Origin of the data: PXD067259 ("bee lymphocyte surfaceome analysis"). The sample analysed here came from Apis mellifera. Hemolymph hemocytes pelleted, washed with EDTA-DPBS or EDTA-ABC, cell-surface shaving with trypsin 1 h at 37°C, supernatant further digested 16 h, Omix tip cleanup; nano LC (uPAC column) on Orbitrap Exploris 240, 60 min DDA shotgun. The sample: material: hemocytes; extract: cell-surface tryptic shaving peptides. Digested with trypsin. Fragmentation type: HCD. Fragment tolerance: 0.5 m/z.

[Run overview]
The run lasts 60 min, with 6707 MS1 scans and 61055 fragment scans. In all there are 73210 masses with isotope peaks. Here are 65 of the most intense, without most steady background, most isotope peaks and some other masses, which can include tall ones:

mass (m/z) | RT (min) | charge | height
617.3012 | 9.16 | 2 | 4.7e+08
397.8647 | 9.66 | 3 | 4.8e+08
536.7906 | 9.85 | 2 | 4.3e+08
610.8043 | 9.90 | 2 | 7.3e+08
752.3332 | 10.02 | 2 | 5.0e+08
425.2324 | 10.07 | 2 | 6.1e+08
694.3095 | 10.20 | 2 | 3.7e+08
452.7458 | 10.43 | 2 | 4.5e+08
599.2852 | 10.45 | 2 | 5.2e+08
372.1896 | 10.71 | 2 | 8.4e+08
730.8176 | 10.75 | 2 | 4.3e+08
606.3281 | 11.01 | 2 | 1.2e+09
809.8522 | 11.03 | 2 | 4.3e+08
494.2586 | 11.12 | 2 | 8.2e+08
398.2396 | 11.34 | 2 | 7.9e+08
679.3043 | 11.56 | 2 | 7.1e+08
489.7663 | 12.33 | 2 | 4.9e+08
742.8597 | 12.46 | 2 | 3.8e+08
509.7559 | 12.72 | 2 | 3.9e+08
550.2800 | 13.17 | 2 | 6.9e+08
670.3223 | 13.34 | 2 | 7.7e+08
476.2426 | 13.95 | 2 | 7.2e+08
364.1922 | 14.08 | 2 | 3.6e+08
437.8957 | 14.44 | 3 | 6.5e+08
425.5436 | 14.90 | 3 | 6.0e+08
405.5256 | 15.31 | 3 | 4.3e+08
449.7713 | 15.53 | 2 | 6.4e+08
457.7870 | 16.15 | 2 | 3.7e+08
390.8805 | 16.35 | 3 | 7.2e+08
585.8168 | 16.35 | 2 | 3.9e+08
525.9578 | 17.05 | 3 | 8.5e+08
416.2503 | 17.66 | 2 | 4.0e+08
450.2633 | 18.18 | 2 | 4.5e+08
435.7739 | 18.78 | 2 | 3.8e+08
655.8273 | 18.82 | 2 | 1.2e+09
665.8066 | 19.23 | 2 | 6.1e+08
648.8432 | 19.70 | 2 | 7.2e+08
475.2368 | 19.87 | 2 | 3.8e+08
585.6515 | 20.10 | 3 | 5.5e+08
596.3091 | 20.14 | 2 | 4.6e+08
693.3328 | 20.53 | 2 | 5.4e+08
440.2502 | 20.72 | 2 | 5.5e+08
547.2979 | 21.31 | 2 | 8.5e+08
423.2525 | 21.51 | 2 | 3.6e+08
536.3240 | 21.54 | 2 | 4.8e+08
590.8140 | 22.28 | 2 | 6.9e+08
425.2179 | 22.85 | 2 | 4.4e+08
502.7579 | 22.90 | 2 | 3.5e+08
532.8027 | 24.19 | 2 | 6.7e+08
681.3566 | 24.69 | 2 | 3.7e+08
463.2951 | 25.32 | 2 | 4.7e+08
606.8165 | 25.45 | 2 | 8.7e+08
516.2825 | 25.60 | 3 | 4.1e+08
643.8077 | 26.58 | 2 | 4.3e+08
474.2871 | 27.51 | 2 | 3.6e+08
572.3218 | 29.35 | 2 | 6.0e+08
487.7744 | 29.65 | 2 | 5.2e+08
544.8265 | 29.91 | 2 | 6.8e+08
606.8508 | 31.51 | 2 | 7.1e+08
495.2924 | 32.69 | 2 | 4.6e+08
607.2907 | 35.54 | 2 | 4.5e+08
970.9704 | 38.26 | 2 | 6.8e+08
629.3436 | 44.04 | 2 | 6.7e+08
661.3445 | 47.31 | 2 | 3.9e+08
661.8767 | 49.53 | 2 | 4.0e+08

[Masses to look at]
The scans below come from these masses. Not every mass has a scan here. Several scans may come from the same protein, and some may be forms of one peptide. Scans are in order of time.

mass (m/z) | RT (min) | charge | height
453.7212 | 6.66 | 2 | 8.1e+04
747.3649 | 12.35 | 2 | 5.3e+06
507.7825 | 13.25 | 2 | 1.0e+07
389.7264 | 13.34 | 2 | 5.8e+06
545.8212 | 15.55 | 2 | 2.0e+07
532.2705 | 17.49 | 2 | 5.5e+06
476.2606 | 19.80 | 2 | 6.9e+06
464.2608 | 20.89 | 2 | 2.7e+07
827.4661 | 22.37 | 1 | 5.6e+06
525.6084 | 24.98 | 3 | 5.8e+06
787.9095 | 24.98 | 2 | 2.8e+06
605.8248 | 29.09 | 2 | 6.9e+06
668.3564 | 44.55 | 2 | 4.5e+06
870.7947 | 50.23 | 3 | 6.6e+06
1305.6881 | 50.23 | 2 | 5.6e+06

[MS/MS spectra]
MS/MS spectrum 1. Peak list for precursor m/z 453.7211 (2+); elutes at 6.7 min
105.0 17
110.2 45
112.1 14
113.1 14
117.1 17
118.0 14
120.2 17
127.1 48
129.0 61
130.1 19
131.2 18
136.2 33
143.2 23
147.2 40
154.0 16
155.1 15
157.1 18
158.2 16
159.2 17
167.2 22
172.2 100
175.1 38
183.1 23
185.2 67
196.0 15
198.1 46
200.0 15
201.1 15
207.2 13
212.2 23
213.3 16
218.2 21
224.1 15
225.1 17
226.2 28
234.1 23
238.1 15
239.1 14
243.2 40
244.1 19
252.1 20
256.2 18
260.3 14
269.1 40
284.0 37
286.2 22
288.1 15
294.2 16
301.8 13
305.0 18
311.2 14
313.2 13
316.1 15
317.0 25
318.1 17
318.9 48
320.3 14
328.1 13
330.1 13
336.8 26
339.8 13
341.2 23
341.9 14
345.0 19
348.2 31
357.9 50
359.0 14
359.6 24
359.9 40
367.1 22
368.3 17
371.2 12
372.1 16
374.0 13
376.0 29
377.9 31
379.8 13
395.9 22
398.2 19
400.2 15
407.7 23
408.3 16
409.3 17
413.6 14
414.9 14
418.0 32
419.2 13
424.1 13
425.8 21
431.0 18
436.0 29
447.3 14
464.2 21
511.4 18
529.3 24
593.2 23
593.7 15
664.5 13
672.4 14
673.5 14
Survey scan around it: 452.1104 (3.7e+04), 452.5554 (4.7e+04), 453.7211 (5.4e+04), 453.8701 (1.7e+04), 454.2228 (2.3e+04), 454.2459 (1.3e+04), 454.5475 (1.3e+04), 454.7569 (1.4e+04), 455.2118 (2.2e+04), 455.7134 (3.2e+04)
Best candidate: GNAAEM(+15.99)VAK (confidence 0.99)
Protein: Protein sly1 homolog (410849, A0A7M7H2G3)
Peak annotations: 147.2 -> y1 | 154.0 -> b2-H2O | 172.2 -> b2 | 218.2 -> y2 | 225.1 -> b3-H2O | 226.2 -> b3-NH3 | 243.2 -> b3 | 464.2 -> y4 | 593.2 -> y5

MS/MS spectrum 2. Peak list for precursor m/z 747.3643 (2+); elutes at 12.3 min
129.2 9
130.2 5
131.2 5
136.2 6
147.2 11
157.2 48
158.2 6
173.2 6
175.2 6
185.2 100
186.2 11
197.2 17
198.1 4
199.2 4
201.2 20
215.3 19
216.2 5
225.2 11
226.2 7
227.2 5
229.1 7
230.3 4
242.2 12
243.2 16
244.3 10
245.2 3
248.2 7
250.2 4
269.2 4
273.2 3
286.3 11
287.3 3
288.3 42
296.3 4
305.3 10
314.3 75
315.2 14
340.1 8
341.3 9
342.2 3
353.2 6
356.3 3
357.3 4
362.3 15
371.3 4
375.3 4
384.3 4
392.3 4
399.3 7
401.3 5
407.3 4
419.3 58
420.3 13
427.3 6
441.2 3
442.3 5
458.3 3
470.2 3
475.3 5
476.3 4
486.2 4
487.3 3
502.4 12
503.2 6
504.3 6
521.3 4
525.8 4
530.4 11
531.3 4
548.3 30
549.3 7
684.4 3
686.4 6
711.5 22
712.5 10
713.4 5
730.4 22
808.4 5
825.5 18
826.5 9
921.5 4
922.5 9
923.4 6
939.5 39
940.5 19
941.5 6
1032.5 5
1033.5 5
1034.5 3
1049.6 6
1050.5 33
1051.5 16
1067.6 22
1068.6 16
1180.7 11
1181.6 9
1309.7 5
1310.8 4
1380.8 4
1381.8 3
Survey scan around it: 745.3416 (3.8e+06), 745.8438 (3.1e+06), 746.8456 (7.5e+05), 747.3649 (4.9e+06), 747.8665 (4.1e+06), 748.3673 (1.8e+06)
Best candidate: IAEIQNNYEGGGTK (confidence 0.99)
Protein: Protein sly1 homolog (410849, A0A7M7H2G3)
Peak annotations: 129.2 -> y1-H2O | 136.2 -> imm. Y | 147.2 -> y1 | 157.2 -> a2 | 185.2 -> b2 | 248.2 -> y2 | 286.3 -> a3 | 288.3 -> y3-NH3 | 296.3 -> b3-H2O | 305.3 -> y3 | 314.3 -> b3 | 356.3 -> y7²⁺ | 362.3 -> y4 | 399.3 -> a4 | 401.3 -> y5-H2O | 419.3 -> y5 | 420.3 -> y5 13C | 427.3 -> b4 | 530.4 -> y6-H2O | 548.3 -> y6 | 549.3 -> y6 13C | 711.5 -> y7 | 712.5 -> y7 13C | 808.4 -> y8-NH3 | 825.5 -> y8 | 826.5 -> y8 13C | 921.5 -> y9-H2O | 922.5 -> y9-NH3 | 923.4 -> y9-NH3 13C | 939.5 -> y9 | 940.5 -> y9 13C | 1049.6 -> y10-H2O | 1050.5 -> y10-NH3 | 1051.5 -> y10-NH3 13C | 1067.6 -> y10 | 1068.6 -> y10 13C | 1180.7 -> y11 | 1181.6 -> y11 13C | 1309.7 -> y12 | 1310.8 -> y12 13C | 1380.8 -> y13 | 1381.8 -> y13 13C

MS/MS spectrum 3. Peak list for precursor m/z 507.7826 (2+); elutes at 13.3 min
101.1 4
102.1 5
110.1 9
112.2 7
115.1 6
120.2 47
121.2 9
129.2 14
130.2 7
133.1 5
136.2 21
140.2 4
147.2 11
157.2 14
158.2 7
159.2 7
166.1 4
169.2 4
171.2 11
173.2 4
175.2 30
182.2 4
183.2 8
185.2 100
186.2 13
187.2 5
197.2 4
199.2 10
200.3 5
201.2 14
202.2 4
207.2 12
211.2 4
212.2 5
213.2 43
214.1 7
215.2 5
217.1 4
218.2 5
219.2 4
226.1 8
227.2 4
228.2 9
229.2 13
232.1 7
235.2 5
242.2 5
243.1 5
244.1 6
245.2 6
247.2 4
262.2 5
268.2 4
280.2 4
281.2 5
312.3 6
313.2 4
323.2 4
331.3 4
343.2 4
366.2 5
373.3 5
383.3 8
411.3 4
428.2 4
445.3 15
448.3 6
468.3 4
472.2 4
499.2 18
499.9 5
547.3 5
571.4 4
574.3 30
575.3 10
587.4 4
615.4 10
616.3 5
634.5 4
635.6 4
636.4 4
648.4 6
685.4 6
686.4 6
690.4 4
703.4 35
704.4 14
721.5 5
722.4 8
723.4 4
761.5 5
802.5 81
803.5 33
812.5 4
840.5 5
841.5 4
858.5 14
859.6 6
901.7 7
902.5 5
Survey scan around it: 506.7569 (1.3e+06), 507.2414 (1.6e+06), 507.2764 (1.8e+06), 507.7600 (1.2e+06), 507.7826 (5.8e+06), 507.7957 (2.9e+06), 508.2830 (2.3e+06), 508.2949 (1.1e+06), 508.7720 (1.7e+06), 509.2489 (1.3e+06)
Best candidate: LVVEENVGR (confidence 0.99)
Protein: Protein sly1 homolog (410849, A0A7M7H2G3)
Peak annotations: 157.2 -> y1-H2O | 175.2 -> y1 | 185.2 -> a2 | 213.2 -> b2 | 232.1 -> y2 | 312.3 -> b3 | 331.3 -> y3 | 445.3 -> y4 | 574.3 -> y5 | 575.3 -> y5 13C | 685.4 -> y6-H2O | 686.4 -> y6-NH3 | 703.4 -> y6 | 704.4 -> y6 13C | 802.5 -> y7 | 803.5 -> y7 13C | 840.5 -> b8

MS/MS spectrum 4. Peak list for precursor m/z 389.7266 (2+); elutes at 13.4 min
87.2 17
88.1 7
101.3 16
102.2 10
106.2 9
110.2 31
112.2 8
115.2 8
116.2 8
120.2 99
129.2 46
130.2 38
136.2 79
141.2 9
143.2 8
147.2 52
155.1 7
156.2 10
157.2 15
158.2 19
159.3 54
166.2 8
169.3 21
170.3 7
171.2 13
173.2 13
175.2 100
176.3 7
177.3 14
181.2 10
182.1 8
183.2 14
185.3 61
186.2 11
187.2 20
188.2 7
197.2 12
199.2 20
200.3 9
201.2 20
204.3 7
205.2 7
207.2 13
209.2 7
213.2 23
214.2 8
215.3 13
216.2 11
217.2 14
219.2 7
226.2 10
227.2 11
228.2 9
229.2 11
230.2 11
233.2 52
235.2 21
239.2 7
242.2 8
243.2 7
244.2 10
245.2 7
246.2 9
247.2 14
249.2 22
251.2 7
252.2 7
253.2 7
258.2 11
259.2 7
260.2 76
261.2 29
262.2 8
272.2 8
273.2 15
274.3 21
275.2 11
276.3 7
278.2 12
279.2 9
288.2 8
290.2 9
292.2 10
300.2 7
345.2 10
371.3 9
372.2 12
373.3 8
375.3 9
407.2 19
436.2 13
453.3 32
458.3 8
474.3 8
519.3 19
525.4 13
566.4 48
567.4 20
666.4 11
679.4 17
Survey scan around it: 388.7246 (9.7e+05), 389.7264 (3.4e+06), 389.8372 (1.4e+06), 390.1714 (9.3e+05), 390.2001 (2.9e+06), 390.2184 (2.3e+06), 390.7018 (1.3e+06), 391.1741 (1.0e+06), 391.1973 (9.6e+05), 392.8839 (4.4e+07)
Best candidate: KAATPYK (confidence 0.50) or KGADFIK (confidence 0.10)
Peak annotations for the leading candidate: 101.3 -> a1 | 129.2 -> y1-H2O | 136.2 -> imm. Y | 147.2 -> y1 | 253.2 -> b3-H2O | 372.2 -> b4 | 407.2 -> y3

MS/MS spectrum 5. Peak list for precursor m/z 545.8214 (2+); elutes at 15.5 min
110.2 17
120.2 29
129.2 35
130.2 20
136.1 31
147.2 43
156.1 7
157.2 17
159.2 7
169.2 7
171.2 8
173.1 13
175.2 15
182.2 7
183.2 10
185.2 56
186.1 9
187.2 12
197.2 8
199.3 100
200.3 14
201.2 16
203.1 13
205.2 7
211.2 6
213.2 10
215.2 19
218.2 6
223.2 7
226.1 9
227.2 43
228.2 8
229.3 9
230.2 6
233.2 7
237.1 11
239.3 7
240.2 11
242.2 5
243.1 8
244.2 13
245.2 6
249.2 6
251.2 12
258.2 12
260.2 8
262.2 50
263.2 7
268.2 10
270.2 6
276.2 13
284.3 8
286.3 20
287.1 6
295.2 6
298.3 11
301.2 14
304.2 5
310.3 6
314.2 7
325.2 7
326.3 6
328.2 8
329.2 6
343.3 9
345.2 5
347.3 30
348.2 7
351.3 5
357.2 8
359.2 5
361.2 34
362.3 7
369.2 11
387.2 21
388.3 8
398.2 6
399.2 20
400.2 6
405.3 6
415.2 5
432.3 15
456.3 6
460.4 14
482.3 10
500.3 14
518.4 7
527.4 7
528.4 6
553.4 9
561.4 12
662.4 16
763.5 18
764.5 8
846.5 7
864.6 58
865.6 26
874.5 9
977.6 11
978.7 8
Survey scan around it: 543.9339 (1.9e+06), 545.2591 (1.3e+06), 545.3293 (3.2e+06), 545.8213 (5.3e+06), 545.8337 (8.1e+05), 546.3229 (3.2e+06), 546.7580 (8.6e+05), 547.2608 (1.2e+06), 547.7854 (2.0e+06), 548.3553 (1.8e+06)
Best candidate: ILTTTTIAEK (confidence 0.99)
Protein: acetyl-CoA C-acetyltransferase (LOC726218, A0A7M7MX98)
Peak annotations: 129.2 -> y1-H2O | 147.2 -> y1 | 199.3 -> a2 | 227.2 -> b2 | 258.2 -> y2-H2O | 276.2 -> y2 | 310.3 -> b3-H2O | 328.2 -> b3 | 347.3 -> y3 | 460.4 -> y4 | 561.4 -> y5 | 662.4 -> y6 | 763.5 -> y7 | 764.5 -> y7 13C | 846.5 -> y8-H2O | 864.6 -> y8 | 865.6 -> y8 13C | 977.6 -> y9 | 978.7 -> y9 13C

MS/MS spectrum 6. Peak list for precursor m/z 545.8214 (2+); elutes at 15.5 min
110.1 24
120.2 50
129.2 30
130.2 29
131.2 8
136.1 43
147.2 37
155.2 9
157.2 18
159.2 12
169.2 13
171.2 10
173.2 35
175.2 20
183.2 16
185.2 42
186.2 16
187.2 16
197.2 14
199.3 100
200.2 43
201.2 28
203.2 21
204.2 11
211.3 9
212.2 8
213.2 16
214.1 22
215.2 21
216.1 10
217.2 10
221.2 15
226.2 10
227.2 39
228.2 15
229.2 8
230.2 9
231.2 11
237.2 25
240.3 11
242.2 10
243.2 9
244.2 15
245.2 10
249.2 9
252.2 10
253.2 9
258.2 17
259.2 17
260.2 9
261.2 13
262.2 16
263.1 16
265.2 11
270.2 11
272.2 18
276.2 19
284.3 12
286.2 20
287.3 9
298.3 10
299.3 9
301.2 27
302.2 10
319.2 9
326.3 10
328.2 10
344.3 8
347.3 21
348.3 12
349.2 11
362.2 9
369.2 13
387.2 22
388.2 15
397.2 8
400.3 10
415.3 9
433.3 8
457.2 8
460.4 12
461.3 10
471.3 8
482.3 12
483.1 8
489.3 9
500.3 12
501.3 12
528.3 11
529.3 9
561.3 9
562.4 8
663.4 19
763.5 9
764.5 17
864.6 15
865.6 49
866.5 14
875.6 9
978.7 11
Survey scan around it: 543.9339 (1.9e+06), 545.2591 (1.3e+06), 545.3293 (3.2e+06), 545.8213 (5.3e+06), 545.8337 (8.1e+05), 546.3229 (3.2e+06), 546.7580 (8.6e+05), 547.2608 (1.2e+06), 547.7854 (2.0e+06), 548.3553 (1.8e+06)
The same precursor as scan 5 and at about the same time. Shared peaks include scan 5's b3, y1, y2, y3, y4, y5, y7 and y8.
Best candidate: ILTTTTIAEK (confidence 0.99)
Protein: acetyl-CoA C-acetyltransferase (LOC726218, A0A7M7MX98)
Peak annotations: 147.2 -> y1 | 199.3 -> a2 | 227.2 -> b2 | 276.2 -> y2 | 328.2 -> b3 | 347.3 -> y3 | 460.4 -> y4 | 561.3 -> y5 | 763.5 -> y7 | 864.6 -> y8

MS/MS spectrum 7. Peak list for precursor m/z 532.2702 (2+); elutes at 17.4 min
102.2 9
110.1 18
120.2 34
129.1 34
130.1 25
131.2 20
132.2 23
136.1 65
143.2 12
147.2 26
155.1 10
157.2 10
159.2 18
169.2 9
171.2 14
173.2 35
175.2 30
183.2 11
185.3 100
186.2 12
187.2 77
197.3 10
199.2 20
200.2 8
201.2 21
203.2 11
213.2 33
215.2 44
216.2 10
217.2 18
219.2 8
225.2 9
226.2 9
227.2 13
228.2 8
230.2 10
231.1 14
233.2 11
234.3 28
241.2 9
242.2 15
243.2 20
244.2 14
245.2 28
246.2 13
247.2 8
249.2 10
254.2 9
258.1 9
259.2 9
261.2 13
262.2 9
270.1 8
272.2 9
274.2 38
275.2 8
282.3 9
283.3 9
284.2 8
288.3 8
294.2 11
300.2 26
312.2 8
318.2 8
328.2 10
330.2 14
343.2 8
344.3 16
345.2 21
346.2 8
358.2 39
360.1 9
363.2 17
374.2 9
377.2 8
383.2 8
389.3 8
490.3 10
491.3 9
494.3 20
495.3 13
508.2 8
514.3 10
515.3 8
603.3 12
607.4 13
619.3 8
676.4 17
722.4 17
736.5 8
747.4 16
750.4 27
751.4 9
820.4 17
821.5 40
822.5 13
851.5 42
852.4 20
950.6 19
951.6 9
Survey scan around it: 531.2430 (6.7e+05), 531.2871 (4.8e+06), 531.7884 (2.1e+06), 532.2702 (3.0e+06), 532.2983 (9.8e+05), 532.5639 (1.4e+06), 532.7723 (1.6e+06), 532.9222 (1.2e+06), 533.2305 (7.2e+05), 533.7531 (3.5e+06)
Best candidate: IVDELMESK (confidence 0.99)
Protein: Protein sly1 homolog (410849, A0A7M7H2G3)
Peak annotations: 129.1 -> y1-H2O | 147.2 -> y1 | 185.3 -> a2 | 213.2 -> b2 | 217.2 -> y2-NH3 | 234.3 -> y2 | 300.2 -> a3 | 328.2 -> b3 | 345.2 -> y3-H2O | 363.2 -> y3 | 494.3 -> y4 | 607.4 -> y5 | 736.5 -> y6 | 851.5 -> y7 | 852.4 -> y7 13C | 950.6 -> y8 | 951.6 -> y8 13C

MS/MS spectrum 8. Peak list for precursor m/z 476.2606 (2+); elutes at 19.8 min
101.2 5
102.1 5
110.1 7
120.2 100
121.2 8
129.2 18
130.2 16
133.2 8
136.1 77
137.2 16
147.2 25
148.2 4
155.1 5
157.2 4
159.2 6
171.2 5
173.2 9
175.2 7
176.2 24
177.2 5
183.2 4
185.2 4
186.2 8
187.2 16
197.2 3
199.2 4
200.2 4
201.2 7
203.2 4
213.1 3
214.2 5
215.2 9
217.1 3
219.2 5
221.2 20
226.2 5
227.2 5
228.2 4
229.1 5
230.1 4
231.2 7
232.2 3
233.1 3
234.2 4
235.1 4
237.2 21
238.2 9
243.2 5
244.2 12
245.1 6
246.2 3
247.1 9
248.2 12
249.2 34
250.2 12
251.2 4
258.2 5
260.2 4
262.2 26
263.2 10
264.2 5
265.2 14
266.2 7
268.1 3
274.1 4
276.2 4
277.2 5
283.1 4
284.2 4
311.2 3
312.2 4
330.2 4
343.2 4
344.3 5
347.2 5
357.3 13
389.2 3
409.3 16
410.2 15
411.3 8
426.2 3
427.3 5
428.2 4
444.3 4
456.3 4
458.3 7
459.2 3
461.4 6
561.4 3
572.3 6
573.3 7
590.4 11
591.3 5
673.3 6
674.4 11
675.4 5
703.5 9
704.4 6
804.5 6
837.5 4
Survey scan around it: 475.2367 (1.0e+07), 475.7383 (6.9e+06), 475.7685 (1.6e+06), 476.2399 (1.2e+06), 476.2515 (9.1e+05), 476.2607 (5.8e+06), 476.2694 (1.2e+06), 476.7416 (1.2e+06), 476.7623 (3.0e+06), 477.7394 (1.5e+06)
Best candidate: FTIENVTK (confidence 0.99)
Protein: RNA-binding protein pno1 (LOC725734, A0A7M7LKL7)
Peak annotations: 129.2 -> y1-H2O | 147.2 -> y1 | 221.2 -> a2 | 248.2 -> y2 | 249.2 -> b2 | 330.2 -> y3-NH3 | 344.3 -> b3-H2O | 347.2 -> y3 | 444.3 -> y4-NH3 | 461.4 -> y4 | 572.3 -> y5-H2O | 590.4 -> y5 | 591.3 -> y5 13C | 703.5 -> y6 | 804.5 -> y7

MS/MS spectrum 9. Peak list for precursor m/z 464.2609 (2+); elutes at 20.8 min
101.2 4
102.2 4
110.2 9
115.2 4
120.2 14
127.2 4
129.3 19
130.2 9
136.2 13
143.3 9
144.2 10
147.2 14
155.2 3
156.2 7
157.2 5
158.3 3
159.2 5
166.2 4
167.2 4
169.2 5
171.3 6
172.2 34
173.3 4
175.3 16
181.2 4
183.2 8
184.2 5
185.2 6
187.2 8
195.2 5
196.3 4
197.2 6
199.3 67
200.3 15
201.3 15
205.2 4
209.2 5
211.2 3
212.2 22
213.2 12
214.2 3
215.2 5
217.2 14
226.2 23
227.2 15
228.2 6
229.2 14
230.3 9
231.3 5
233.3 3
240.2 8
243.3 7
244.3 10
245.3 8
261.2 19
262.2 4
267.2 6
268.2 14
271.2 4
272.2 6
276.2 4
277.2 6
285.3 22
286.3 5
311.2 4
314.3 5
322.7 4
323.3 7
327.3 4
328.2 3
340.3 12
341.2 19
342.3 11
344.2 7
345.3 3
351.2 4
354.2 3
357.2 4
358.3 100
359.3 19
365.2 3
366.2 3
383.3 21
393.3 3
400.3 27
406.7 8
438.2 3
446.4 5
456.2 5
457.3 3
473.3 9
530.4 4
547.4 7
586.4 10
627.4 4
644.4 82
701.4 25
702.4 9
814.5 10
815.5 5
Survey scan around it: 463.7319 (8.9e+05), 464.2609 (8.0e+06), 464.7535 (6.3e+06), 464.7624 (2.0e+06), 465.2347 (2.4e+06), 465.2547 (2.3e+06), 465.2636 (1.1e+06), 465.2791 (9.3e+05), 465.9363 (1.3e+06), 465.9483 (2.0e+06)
Best candidate: LLDLDPNK (confidence 0.99)
Protein: acetyl-CoA C-acetyltransferase (LOC726218, A0A7M7MX98)
Peak annotations: 147.2 -> y1 | 199.3 -> a2 | 209.2 -> b2-H2O | 227.2 -> b2 | 261.2 -> y2 | 314.3 -> a3 | 340.3 -> y3-H2O | 341.2 -> y3-NH3 | 342.3 -> b3 | 358.3 -> y3 | 359.3 -> y3 13C | 473.3 -> y4 | 586.4 -> y5 | 701.4 -> y6 | 702.4 -> y6 13C | 814.5 -> y7 | 815.5 -> y7 13C

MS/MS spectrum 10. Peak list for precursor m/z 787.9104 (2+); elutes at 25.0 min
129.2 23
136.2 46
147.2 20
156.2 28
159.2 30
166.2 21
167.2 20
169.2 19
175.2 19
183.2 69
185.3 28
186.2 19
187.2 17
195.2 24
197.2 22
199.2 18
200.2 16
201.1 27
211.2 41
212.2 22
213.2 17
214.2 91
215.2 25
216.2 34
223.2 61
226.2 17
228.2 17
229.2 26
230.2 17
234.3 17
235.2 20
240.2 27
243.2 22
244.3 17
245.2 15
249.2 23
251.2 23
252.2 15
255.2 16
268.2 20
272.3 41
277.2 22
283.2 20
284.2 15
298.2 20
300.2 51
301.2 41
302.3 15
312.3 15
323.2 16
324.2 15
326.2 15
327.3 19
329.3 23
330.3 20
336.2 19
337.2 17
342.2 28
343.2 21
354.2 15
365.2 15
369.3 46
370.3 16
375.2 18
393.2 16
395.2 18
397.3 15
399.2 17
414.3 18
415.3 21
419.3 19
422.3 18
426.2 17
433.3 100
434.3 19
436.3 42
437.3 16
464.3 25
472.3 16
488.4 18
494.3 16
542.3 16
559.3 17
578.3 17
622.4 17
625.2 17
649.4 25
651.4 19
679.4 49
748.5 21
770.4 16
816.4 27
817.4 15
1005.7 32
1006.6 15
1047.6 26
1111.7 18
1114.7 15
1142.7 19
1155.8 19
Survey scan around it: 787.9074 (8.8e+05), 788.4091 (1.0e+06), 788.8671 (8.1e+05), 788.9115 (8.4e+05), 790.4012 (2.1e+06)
Best candidate: VNIHGGAVSLGHPIGM(+15.99) (confidence 0.99)
Protein: acetyl-CoA C-acetyltransferase (LOC726218, A0A7M7MX98)
Peak annotations: 166.2 -> y1 | 197.2 -> b2-NH3 | 214.2 -> b2 | 223.2 -> y2 | 327.3 -> b3 | 336.2 -> y3 | 414.3 -> y8²⁺ | 415.3 -> y4-H2O | 433.3 -> y4 | 434.3 -> y4 13C | 436.3 -> a4 | 464.3 -> b4 | 578.3 -> b6 | 649.4 -> b7 | 748.5 -> b8 | 1005.7 -> b11 | 1006.6 -> b11 13C | 1111.7 -> y12 | 1142.7 -> b12

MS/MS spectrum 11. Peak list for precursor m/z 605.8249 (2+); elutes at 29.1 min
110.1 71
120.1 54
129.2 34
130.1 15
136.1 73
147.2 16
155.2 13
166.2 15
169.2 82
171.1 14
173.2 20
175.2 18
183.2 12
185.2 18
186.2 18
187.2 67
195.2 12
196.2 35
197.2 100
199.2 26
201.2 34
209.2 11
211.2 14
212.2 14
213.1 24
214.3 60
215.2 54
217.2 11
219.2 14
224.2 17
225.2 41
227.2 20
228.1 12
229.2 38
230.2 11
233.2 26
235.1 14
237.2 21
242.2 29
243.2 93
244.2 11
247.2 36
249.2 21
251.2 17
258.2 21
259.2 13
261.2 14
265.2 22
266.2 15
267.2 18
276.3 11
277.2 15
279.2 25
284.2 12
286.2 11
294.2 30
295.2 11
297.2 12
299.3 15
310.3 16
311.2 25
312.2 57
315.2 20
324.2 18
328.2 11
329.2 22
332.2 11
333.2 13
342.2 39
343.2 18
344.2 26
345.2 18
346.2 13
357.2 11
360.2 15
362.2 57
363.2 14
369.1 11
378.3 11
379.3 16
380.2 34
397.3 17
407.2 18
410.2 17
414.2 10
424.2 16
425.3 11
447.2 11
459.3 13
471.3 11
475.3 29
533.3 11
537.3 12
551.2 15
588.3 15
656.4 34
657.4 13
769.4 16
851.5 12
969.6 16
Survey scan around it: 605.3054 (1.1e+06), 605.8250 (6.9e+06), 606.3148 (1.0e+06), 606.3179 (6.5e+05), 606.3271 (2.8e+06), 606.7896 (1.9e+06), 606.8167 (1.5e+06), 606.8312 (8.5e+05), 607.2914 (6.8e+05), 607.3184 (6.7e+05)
Best candidate: QLSLLGQEVHS (confidence 0.99)
Protein: Protein sly1 homolog (410849, A0A7M7H2G3)
Peak annotations: 110.1 -> imm. H | 214.3 -> a2 | 224.2 -> b2-H2O | 225.2 -> b2-NH3 or y2-H2O | 242.2 -> b2 | 243.2 -> y2 | 311.2 -> b3-H2O | 312.2 -> b3-NH3 | 329.2 -> b3 | 342.2 -> y3 | 424.2 -> b4-H2O | 471.3 -> y4 | 537.3 -> b5-H2O | 656.4 -> y6 | 657.4 -> y6 13C | 769.4 -> y7 | 851.5 -> b8-H2O | 969.6 -> y9

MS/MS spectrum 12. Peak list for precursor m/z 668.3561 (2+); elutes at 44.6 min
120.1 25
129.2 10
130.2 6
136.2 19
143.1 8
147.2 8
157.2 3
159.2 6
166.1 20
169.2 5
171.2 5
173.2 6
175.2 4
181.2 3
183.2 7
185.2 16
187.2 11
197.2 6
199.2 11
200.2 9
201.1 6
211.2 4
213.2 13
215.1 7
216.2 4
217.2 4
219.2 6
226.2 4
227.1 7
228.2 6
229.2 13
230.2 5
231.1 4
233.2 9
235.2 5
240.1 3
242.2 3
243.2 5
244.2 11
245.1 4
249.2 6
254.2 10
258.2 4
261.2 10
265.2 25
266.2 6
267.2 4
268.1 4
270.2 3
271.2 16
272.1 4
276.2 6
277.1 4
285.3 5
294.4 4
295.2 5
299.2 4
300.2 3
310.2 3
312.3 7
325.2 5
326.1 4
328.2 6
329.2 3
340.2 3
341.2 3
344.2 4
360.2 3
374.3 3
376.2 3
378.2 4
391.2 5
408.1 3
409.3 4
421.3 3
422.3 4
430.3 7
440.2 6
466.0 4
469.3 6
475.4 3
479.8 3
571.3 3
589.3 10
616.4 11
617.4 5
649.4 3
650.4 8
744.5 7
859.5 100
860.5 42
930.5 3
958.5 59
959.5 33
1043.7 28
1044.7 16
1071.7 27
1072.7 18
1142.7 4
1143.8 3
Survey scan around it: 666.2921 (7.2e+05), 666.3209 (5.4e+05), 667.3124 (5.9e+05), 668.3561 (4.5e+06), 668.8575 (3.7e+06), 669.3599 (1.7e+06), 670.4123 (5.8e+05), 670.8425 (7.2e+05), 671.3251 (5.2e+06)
Best candidate: NRPTFQDVIVF (confidence 0.99)
Protein: Protein sly1 homolog (410849, A0A7M7H2G3)
Peak annotations: 120.1 -> imm. F | 166.1 -> y1 | 243.2 -> a2 | 254.2 -> b2-NH3 | 265.2 -> y2 | 271.2 -> b2 | 340.2 -> a3 | 378.2 -> y3 | 469.3 -> b4 | 616.4 -> b5 | 617.4 -> b5 13C | 744.5 -> b6 | 859.5 -> b7 | 860.5 -> b7 13C | 930.5 -> a8 | 958.5 -> b8 | 959.5 -> b8 13C | 1071.7 -> b9 | 1072.7 -> b9 13C | 1142.7 -> a10

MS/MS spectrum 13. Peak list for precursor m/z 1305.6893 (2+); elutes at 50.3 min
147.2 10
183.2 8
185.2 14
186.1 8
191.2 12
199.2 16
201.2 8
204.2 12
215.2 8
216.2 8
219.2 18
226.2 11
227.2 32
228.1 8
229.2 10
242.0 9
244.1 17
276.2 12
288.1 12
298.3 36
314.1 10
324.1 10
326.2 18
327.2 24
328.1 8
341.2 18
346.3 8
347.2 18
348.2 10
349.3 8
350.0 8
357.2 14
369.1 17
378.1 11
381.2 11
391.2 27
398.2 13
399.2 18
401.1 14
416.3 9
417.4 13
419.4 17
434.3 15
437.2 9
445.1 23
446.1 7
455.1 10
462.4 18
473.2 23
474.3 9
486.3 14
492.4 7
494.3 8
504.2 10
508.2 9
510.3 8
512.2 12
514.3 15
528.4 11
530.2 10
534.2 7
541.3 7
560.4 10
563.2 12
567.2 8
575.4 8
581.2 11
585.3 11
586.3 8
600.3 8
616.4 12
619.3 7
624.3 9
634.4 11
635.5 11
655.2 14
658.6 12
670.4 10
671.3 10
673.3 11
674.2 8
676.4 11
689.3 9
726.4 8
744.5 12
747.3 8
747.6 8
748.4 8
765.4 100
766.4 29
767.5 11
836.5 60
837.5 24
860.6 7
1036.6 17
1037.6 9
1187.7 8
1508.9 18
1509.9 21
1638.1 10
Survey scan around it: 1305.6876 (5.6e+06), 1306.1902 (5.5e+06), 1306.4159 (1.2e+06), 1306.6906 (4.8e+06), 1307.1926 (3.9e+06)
Best candidate: IIAFQDTAIEPIDFSIAPSFSISK (confidence 0.99)
Protein: acetyl-CoA C-acetyltransferase (LOC726218, A0A7M7MX98)
Peak annotations: 147.2 -> y1 | 199.2 -> a2 | 227.2 -> b2 | 298.3 -> b3 | 347.2 -> y3 | 416.3 -> y4-H2O | 417.4 -> a4 | 434.3 -> y4 | 581.2 -> y5 | 670.4 -> b6-H2O | 671.3 -> b6-NH3 | 747.6 -> y7-H2O | 765.4 -> y7 | 766.4 -> y7 13C | 836.5 -> y8 | 837.5 -> y8 13C | 860.6 -> b8 | 1036.6 -> y10 | 1037.6 -> y10 13C | 1508.9 -> y14

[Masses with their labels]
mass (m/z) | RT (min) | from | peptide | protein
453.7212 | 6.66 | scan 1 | GNAAEM(+15.99)VAK | Protein sly1 homolog (A0A7M7H2G3)
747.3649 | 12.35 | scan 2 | IAEIQNNYEGGGTK | Protein sly1 homolog (A0A7M7H2G3)
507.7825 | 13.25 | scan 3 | LVVEENVGR | Protein sly1 homolog (A0A7M7H2G3)
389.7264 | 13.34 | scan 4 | KAATPYK (only a guess) | -
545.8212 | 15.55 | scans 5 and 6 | ILTTTTIAEK | acetyl-CoA C-acetyltransferase (A0A7M7MX98)
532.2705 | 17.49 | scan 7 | IVDELMESK | Protein sly1 homolog (A0A7M7H2G3)
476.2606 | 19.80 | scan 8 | FTIENVTK | RNA-binding protein pno1 (A0A7M7LKL7)
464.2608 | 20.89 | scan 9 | LLDLDPNK | acetyl-CoA C-acetyltransferase (A0A7M7MX98)
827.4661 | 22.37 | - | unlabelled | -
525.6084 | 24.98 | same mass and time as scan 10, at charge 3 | VNIHGGAVSLGHPIGM(+15.99) | acetyl-CoA C-acetyltransferase (A0A7M7MX98)
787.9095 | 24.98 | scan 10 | VNIHGGAVSLGHPIGM(+15.99) | acetyl-CoA C-acetyltransferase (A0A7M7MX98)
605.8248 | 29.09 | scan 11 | QLSLLGQEVHS | Protein sly1 homolog (A0A7M7H2G3)
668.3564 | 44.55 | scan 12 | NRPTFQDVIVF | Protein sly1 homolog (A0A7M7H2G3)
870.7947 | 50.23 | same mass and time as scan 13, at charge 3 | IIAFQDTAIEPIDFSIAPSFSISK | acetyl-CoA C-acetyltransferase (A0A7M7MX98)
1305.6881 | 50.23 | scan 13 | IIAFQDTAIEPIDFSIAPSFSISK | acetyl-CoA C-acetyltransferase (A0A7M7MX98)

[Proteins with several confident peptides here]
- Scans 1, 2, 3, 7, 11 and 12: 6 peptides of Protein sly1 homolog (410849, A0A7M7H2G3). These scans cover residues 204-212, 279-287, 483-496, 531-539, 564-574 and 619-629 of its 629 residues.
- Scans 5, 6, 9, 10 and 13: 4 peptides of acetyl-CoA C-acetyltransferase (LOC726218, A0A7M7MX98). These scans cover residues 279-288, 297-320 and 351-374 of its 412 residues.